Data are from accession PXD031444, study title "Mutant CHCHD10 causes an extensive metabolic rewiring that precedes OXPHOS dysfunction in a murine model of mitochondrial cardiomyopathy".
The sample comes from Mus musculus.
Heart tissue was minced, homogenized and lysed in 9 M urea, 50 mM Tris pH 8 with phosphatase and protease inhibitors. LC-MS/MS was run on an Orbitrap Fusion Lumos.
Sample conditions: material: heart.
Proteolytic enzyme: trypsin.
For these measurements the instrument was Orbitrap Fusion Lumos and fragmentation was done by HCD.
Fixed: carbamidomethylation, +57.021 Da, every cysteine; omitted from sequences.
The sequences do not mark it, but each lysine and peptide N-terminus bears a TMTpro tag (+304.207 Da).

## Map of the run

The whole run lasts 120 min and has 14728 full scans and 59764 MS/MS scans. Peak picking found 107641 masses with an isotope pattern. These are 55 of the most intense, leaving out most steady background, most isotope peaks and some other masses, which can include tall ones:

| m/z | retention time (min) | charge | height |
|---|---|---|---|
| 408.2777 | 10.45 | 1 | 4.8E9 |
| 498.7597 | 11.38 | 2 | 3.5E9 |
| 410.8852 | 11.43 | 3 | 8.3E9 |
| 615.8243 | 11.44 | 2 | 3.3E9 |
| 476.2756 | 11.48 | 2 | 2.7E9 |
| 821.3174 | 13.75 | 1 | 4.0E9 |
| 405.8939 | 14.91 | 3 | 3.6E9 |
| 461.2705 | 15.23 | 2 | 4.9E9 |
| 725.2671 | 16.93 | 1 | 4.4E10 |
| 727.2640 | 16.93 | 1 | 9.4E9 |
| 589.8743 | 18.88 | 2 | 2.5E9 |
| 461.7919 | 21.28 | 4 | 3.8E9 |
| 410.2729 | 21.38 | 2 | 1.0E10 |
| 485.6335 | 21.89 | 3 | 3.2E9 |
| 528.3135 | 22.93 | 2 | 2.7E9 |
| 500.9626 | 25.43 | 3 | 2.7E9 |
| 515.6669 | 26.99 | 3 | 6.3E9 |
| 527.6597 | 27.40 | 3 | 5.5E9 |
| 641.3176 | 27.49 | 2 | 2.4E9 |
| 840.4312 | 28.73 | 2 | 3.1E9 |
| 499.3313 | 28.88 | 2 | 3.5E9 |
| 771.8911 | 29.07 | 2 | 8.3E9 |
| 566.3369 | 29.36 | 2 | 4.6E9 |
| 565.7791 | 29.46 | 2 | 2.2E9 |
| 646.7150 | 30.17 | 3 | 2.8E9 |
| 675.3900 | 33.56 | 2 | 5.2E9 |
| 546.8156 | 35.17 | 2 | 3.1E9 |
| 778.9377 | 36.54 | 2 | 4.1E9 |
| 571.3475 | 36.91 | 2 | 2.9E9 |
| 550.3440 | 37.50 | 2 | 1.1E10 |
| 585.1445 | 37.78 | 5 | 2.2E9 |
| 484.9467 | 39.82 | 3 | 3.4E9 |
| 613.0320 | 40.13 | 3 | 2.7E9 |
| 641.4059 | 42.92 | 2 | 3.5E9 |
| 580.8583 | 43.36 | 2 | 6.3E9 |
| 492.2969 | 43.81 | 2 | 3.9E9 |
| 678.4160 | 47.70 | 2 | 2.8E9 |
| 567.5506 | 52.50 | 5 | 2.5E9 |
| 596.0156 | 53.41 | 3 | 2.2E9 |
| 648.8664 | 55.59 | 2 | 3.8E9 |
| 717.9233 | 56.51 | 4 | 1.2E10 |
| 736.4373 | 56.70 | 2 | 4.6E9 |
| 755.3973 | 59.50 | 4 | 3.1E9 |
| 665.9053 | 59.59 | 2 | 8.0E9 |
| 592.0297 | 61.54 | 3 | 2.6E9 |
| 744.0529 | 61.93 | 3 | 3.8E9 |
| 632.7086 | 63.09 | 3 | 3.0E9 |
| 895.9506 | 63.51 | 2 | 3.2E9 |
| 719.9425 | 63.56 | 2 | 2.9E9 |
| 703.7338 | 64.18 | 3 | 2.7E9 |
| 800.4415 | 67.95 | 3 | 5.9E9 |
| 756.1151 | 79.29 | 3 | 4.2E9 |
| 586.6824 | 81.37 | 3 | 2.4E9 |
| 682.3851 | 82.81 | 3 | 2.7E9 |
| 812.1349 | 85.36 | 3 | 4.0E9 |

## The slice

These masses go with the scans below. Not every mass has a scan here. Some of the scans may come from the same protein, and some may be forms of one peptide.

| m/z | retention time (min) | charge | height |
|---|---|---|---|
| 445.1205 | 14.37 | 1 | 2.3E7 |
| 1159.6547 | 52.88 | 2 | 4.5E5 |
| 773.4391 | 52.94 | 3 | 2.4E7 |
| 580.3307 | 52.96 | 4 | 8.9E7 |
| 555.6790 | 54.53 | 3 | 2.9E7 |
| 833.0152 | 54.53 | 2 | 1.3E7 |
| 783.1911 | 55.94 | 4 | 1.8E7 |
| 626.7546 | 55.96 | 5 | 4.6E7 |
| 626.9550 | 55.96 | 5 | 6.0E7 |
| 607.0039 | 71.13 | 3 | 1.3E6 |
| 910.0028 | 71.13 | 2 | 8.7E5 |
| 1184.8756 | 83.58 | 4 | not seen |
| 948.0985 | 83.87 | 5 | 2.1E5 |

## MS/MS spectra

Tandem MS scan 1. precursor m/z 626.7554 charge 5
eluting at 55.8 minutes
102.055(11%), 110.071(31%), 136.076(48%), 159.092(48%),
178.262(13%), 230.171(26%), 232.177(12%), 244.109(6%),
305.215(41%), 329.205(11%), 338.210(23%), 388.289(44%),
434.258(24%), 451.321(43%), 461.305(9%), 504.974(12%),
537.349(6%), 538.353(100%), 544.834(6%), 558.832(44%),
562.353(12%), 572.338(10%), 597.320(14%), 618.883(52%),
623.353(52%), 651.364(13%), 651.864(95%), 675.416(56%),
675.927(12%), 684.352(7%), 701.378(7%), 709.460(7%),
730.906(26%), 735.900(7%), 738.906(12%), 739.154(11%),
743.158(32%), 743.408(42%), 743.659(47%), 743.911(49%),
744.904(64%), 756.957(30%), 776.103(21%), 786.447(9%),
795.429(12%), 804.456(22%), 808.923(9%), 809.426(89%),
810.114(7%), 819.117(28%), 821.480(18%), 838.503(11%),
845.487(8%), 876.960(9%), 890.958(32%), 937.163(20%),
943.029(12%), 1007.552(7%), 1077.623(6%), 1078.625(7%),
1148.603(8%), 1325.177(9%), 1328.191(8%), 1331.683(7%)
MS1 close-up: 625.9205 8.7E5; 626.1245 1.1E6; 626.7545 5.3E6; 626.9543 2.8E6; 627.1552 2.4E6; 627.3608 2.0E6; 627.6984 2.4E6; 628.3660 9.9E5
Candidate peptides:
1) EYSKEGWEYLKEHSK, probability 99%
Protein: MICOS complex subunit MIC13 (Micos13, Q8R404)
Matched peaks: 538.353 = y2, 651.864 = b6^2, 809.426 = b8^2, 744.904 = b7^2, 675.416 = y3, 618.883 = y5^2, 623.353 = b5^2, 159.092 = W immonium, 136.076 = Y immonium, 558.832 = b4^2, 451.321 = y1, 305.215 = tag ion, 890.958 = b9^2, 110.071 = H immonium, 756.957 = y7^2, 819.117 = b12^3, 434.258 = b1, 338.210 = y3^2, 804.456 = y4, 776.103 = b11^3, 821.480 = y8^2, 597.320 = b2, 562.353 = internal-KE, 504.974 = y7^3, 943.029 = y10^2, 102.055 = E immonium, 838.503 = internal-EYLK, 329.205 = y3-H2O^2, 786.447 = y4-H2O, 735.900 = b7-H2O^2, 709.460 = internal-YLK, 1007.552 = y11^2, 684.352 = b3, 244.109 = internal-GW

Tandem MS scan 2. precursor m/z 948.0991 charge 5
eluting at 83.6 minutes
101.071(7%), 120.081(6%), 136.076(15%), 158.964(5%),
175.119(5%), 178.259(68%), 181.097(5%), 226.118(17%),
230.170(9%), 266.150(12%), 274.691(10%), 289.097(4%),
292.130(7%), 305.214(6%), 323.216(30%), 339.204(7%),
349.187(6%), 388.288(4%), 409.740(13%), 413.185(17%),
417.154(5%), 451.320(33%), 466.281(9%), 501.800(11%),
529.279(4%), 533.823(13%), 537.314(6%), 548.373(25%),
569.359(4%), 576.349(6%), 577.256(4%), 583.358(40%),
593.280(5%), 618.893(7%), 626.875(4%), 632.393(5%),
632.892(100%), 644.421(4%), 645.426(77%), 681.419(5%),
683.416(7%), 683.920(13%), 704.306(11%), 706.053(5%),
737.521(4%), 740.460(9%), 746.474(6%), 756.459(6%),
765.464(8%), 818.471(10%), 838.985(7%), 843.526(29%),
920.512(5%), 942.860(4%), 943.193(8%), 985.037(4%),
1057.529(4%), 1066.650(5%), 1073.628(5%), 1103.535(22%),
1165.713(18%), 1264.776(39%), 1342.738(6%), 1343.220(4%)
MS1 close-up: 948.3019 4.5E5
Candidate peptides:
1) KAEEVVPPAM[Oxidation]YQFSQYVCQQTGLEM[Oxidation]PQLPTPPK, probability 90%
Protein: MICOS complex subunit MIC13 (Micos13, Q8R404)
Matched peaks: 632.892 = b6^2, 645.426 = y3, 583.358 = b5^2, 1264.776 = b6, 451.320 = y1, 323.216 = y3^2, 843.526 = y5, 548.373 = y2, 1165.713 = b5, 413.185 = internal-PPAM[Oxidation], 226.118 = internal-PQ, 136.076 = Y immonium, 533.823 = b4^2, 266.150 = internal-PPA, 704.306 = internal-PPAM[Oxidation]YQ, 274.691 = y2^2, 765.464 = b9^2, 292.130 = internal-YQ, 339.204 = internal-PQL, 101.071 = Q immonium, 838.985 = b10^2, 120.081 = F immonium, 305.214 = tag ion, 746.474 = y4, 756.459 = b9-H2O^2, 681.419 = b7^2, 417.154 = internal-CQQ, 920.512 = b11^2, 737.521 = b1, 289.097 = internal-CQ

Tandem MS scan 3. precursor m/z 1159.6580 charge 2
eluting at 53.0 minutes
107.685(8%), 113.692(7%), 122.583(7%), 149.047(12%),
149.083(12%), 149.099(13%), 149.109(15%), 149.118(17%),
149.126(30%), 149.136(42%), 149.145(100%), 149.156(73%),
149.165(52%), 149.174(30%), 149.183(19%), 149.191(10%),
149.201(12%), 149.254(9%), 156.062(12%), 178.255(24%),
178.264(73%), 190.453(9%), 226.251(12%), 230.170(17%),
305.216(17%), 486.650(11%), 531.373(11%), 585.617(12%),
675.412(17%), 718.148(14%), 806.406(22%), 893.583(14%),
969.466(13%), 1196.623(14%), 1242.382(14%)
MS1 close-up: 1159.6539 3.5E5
Candidate peptides:
1) EGWEYLKEHSK, probability 90%
Protein: MICOS complex subunit MIC13 (Micos13, Q8R404)
Matched peaks: 806.406 = b4, 675.412 = y3, 305.216 = tag ion, 969.466 = b5

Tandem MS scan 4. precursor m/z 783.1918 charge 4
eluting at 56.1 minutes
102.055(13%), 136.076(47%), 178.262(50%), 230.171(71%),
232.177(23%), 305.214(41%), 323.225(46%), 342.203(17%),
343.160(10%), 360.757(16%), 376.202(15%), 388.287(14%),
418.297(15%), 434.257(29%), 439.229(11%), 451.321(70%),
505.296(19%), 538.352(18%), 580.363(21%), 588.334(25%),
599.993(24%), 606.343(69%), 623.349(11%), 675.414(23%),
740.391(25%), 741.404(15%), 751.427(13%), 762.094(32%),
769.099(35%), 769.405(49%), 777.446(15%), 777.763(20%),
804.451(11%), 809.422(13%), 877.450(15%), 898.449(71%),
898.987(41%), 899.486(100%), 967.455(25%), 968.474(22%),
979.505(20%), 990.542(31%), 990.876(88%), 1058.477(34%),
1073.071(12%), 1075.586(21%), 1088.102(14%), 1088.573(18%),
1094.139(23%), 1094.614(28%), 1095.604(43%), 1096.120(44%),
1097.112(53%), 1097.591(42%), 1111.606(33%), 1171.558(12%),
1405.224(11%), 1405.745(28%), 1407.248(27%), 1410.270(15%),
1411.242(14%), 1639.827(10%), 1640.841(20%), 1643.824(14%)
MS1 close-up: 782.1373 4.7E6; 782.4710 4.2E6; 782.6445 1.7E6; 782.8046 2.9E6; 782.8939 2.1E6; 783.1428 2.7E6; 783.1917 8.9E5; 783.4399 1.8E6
Same neutral mass as scan 1, in a different charge state and at about the same time. Shared peaks include scan 1's b1, b5^2, b8^2, y1, y2, y3 and y4.
Candidate peptides:
1) EYSKEGWEYLKEHSK, probability 99%
Protein: MICOS complex subunit MIC13 (Micos13, Q8R404)
Matched peaks: 899.486 = y14^3, 451.321 = y1, 136.076 = Y immonium, 305.214 = tag ion, 434.257 = b1, 675.414 = y3, 538.352 = y2, 102.055 = E immonium, 809.422 = b8^2, 623.349 = b5^2, 804.451 = y4

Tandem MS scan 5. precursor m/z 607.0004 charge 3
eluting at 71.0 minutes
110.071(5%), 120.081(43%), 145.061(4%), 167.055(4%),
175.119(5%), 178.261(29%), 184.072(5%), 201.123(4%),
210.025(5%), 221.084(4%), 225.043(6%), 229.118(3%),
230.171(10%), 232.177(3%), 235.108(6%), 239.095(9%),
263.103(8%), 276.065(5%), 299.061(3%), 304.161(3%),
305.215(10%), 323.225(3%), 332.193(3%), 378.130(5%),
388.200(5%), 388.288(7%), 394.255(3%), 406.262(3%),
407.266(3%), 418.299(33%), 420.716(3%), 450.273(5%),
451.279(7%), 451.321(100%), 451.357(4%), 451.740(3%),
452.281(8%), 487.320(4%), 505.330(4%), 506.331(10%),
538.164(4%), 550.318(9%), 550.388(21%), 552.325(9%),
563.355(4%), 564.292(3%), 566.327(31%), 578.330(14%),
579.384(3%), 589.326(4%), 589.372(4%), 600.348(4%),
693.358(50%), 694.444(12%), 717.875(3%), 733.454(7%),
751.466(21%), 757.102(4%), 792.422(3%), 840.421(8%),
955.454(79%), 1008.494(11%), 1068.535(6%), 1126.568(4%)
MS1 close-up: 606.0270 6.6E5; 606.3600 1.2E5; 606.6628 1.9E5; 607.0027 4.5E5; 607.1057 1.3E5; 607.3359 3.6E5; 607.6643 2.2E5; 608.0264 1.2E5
Candidate peptides:
1) ICDFDLGSGVK, probability 99%
Protein: MAP kinase-interacting serine/threonine-protein kinase 1 (Mknk1, O08605)
Matched peaks: 451.321 = y1, 955.454 = b5, 693.358 = b3, 120.081 = F immonium, 418.299 = b1, 751.466 = y5, 550.388 = y2, 578.330 = b2, 694.444 = y4, 305.215 = tag ion, 263.103 = internal-DF, 840.421 = b4, 733.454 = y5-H2O, 235.108 = internal-DF-CO, 1068.535 = b6, 276.065 = internal-CD, 378.130 = internal-DFD, 538.164 = internal-CDFD, 201.123 = internal-DL-CO, 145.061 = internal-GS, 229.118 = internal-DL

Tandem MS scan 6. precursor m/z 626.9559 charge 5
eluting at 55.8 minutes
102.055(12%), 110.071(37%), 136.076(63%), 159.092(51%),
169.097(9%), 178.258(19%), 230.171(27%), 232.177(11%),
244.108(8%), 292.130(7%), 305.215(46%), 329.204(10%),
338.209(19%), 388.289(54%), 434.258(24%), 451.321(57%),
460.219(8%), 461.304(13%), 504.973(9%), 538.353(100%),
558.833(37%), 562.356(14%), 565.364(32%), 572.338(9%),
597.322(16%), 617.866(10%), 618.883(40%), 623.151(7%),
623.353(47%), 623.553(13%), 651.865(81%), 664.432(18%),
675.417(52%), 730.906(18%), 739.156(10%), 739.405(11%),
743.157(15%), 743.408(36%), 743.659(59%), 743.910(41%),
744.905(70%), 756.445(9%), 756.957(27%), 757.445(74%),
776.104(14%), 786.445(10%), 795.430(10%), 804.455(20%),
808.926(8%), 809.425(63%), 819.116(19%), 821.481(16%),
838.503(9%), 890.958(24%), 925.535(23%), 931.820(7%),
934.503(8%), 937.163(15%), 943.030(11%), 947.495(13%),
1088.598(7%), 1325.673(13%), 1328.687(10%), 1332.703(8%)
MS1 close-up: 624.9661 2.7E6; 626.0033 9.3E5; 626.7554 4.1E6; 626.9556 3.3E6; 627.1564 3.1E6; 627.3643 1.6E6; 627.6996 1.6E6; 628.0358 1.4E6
Candidate peptides:
1) EYSKEGWEYLKEHSK at M+1, probability 99%
Protein: MICOS complex subunit MIC13 (Micos13, Q8R404)
Matched peaks: 538.353 = y2, 651.865 = b6^2, 744.905 = b7^2, 136.076 = Y immonium, 809.425 = b8^2, 451.321 = y1, 675.417 = y3, 159.092 = W immonium, 623.353 = b5^2, 305.215 = tag ion, 618.883 = y5^2, 558.833 = b4^2, 110.071 = H immonium, 756.957 = y7^2, 434.258 = b1, 890.958 = b9^2, 804.455 = y4, 338.209 = y3^2, 819.116 = b12^3, 821.481 = y8^2, 597.322 = b2, 562.356 = internal-KE, 776.104 = b11^3, 947.495 = b10^2, 102.055 = E immonium, 943.030 = y10^2, 329.204 = y3-H2O^2, 786.445 = y4-H2O, 504.973 = y7^3, 838.503 = internal-EYLK, 244.108 = internal-GW, 623.151 = parent-H2O^5

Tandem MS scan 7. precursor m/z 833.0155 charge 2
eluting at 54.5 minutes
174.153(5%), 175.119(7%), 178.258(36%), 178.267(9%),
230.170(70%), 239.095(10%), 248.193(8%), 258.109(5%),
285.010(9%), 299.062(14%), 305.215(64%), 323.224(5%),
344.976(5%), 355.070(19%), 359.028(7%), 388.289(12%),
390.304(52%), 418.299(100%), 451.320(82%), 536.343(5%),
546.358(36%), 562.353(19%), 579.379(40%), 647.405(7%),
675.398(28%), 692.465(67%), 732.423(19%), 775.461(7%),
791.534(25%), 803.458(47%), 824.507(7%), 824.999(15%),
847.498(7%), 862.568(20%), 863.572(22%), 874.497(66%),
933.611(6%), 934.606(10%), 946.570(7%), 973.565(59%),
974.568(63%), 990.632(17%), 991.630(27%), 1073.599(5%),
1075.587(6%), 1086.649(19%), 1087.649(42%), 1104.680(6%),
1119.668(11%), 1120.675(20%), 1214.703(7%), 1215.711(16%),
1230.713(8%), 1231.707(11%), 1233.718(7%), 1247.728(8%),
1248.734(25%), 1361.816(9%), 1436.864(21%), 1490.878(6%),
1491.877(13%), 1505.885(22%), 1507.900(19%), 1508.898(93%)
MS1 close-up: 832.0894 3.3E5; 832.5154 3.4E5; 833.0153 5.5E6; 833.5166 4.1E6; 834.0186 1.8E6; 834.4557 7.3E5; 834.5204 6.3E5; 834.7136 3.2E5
Candidate peptides:
1) IQEGAAVLQK, probability 99%
Protein: ADP-ribosylation factor 4 (Arf4, P61750)
Matched peaks: 418.299 = b1, 451.320 = y1, 692.465 = y3, 874.497 = b6, 305.215 = tag ion, 974.568 = b7 iso1, 973.565 = b7, 390.304 = a1, 803.458 = b5, 579.379 = y2, 546.358 = b2, 675.398 = b3, 791.534 = y4, 863.572 = y5 iso1, 862.568 = y5, 732.423 = b4, 562.353 = y2-NH3, 1086.649 = b8, 990.632 = y7, 1119.668 = y8, 1231.707 = y9-NH3 iso1, 1247.728 = y9, 1230.713 = y9-NH3, 824.507 = parent-NH3^2, 775.461 = a5, 647.405 = a3, 1214.703 = b9, 933.611 = y6, 258.109 = internal-QE

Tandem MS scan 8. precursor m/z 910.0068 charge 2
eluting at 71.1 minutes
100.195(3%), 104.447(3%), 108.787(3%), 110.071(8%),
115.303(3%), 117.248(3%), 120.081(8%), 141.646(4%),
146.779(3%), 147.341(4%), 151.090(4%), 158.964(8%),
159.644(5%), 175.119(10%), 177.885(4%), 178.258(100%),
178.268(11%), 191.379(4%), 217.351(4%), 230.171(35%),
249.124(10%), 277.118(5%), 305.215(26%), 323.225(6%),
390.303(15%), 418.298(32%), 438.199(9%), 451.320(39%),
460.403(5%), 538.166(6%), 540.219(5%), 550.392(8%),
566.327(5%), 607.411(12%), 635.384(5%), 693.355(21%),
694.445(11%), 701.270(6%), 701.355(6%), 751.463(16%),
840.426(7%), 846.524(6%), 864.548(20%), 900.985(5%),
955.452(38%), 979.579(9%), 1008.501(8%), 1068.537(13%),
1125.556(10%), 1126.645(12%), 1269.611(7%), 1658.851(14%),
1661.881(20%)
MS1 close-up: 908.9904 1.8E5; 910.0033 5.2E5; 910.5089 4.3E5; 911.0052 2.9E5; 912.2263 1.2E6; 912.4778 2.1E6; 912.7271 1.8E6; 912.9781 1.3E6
Same neutral mass as scan 5, in a different charge state and at about the same time. The peaks in common include scan 5's b3, b4, b5, b6, y1, y2, y4 and y5.
Candidate peptides:
1) ICDFDLGSGVK, probability 90%
Protein: MAP kinase-interacting serine/threonine-protein kinase 1 (Mknk1, O08605)
Matched peaks: 451.320 = y1, 955.452 = b5, 418.298 = b1, 305.215 = tag ion, 693.355 = b3, 864.548 = y6, 751.463 = y5, 390.303 = a1, 1068.537 = b6, 1126.645 = y8, 607.411 = y3, 694.445 = y4, 1125.556 = b7, 979.579 = y7, 550.392 = y2, 120.081 = F immonium, 840.426 = b4, 1269.611 = b9, 701.355 = y10^2

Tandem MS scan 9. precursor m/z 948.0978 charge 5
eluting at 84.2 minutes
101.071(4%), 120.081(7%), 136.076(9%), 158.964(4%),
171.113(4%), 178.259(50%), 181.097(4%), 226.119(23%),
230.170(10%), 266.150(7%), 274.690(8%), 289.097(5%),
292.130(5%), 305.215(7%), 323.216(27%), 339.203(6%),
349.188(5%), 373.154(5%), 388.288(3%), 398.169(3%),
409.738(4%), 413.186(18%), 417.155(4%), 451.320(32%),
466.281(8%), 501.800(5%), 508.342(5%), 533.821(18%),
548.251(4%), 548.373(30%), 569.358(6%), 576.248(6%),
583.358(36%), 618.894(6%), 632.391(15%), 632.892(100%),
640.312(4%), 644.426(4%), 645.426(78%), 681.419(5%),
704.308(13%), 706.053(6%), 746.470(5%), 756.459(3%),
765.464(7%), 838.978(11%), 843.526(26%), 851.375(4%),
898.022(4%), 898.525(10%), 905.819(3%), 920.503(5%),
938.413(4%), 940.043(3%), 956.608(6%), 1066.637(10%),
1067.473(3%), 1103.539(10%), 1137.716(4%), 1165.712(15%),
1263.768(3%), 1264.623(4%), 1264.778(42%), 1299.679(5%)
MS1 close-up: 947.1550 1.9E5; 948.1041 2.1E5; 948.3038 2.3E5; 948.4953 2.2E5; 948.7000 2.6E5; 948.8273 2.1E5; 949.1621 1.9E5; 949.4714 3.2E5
Same precursor as scan 2. The peaks in common include that scan's b11^2, y1, y2, y2^2, y3, y3^2, y4 and y5.
Candidate peptides:
1) KAEEVVPPAM[Oxidation]YQFSQYVCQQTGLEM[Oxidation]PQLPTPPK, probability 90%
Protein: MICOS complex subunit MIC13 (Micos13, Q8R404)
Matched peaks: 632.892 = b6^2, 645.426 = y3, 1264.778 = b6, 583.358 = b5^2, 451.320 = y1, 548.373 = y2, 323.216 = y3^2, 843.526 = y5, 226.119 = internal-PQ, 413.186 = internal-PPAM[Oxidation], 533.821 = b4^2, 1165.712 = b5, 704.308 = internal-PPAM[Oxidation]YQ, 838.978 = b10^2, 1066.637 = b4, 136.076 = Y immonium, 274.690 = y2^2, 266.150 = internal-PPA, 120.081 = F immonium, 305.215 = tag ion, 765.464 = b9^2, 339.203 = internal-PQL, 576.248 = internal-PPAM[Oxidation]Y, 956.608 = y6, 289.097 = internal-CQ, 292.130 = internal-YQ, 373.154 = internal-M[Oxidation]PQ, 746.470 = y4, 920.503 = b11^2, 681.419 = b7^2, 1137.716 = a5, 171.113 = internal-GL, 417.155 = internal-CQQ, 101.071 = Q immonium, 756.459 = b9-H2O^2

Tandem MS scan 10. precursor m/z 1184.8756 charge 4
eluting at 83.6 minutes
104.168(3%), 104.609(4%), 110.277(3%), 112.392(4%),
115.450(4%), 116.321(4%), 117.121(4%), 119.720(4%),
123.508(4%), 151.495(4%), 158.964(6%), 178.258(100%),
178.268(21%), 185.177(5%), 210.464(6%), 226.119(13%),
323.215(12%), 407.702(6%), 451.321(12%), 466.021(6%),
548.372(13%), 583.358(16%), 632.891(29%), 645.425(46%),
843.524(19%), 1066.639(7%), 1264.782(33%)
The same neutral mass as scan 2, at another charge and at about the same time. Recurring here: that scan's b5^2, b6, b6^2, y1, y2, y3, y3^2 and y5.
Candidate peptides:
1) KAEEVVPPAM[Oxidation]YQFSQYVCQQTGLEM[Oxidation]PQLPTPPK, probability 60%
Protein: MICOS complex subunit MIC13 (Micos13, Q8R404), if the peptide is right
Matched peaks: 645.425 = y3, 1264.782 = b6, 632.891 = b6^2, 843.524 = y5, 583.358 = b5^2, 548.372 = y2, 226.119 = internal-PQ, 451.321 = y1, 323.215 = y3^2, 1066.639 = b4

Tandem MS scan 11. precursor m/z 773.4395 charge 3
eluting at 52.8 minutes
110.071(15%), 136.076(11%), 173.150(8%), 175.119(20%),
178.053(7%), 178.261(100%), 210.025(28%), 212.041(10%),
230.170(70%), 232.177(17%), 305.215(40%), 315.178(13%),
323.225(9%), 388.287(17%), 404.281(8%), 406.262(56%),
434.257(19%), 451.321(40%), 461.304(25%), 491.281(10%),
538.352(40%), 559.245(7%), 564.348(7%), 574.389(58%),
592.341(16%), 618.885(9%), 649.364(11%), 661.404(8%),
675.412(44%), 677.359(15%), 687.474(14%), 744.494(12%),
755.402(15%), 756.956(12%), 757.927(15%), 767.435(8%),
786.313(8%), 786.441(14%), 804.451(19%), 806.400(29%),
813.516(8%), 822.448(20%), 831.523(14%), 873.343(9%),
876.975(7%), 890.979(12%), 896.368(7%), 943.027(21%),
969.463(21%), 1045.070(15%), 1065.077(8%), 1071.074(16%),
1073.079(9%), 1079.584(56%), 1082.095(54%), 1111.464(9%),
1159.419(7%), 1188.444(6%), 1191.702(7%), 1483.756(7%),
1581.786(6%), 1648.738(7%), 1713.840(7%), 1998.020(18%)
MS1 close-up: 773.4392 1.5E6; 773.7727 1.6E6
Same neutral mass as scan 3, in a different charge state and at about the same time. The peaks in common include that scan's b4, b5 and y3.
Candidate peptides:
1) EGWEYLKEHSK, probability 99%
Protein: MICOS complex subunit MIC13 (Micos13, Q8R404)
Matched peaks: 406.262 = a1, 675.412 = y3, 451.321 = y1, 305.215 = tag ion, 538.352 = y2, 806.400 = b4, 943.027 = y10^2, 969.463 = b5, 822.448 = b8^2, 434.257 = b1, 804.451 = y4, 110.071 = H immonium, 757.927 = b7^2, 677.359 = b3, 786.441 = y4-H2O, 890.979 = b9^2, 756.956 = y7^2, 136.076 = Y immonium, 649.364 = a3, 491.281 = b2, 618.885 = y5^2, 767.435 = parent-H2O^3

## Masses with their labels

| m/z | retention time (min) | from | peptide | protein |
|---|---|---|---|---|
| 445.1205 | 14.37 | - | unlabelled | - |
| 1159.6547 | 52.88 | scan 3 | EGWEYLKEHSK | Micos13 |
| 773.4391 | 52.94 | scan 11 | EGWEYLKEHSK | Micos13 |
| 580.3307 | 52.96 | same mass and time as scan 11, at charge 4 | EGWEYLKEHSK | Micos13 |
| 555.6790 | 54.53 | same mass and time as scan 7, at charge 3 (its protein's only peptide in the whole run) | IQEGAAVLQK | Arf4 (rests on one peptide) |
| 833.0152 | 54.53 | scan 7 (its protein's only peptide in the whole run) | IQEGAAVLQK | Arf4 (rests on one peptide) |
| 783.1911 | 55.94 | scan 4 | EYSKEGWEYLKEHSK | Micos13 |
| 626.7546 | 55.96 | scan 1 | EYSKEGWEYLKEHSK | Micos13 |
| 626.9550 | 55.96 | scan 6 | EYSKEGWEYLKEHSK at M+1 | Micos13 |
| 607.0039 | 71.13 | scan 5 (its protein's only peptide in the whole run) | ICDFDLGSGVK | Mknk1 (rests on one peptide) |
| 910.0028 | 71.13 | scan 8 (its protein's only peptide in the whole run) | ICDFDLGSGVK | Mknk1 (rests on one peptide) |
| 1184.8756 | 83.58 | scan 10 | KAEEVVPPAM[Oxidation]YQFSQYVCQQTGLEM[Oxidation]PQLPTPPK (uncertain) | Micos13, if the peptide is right |
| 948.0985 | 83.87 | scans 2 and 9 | KAEEVVPPAM[Oxidation]YQFSQYVCQQTGLEM[Oxidation]PQLPTPPK | Micos13 |

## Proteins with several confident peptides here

- Scans 1, 2, 3, 4, 6, 9 and 11: 3 peptides of MICOS complex subunit MIC13 (Micos13, Q8R404). These scans cover residues 43-75 and 105-119 of its 119 residues. Scan 10 may belong here too.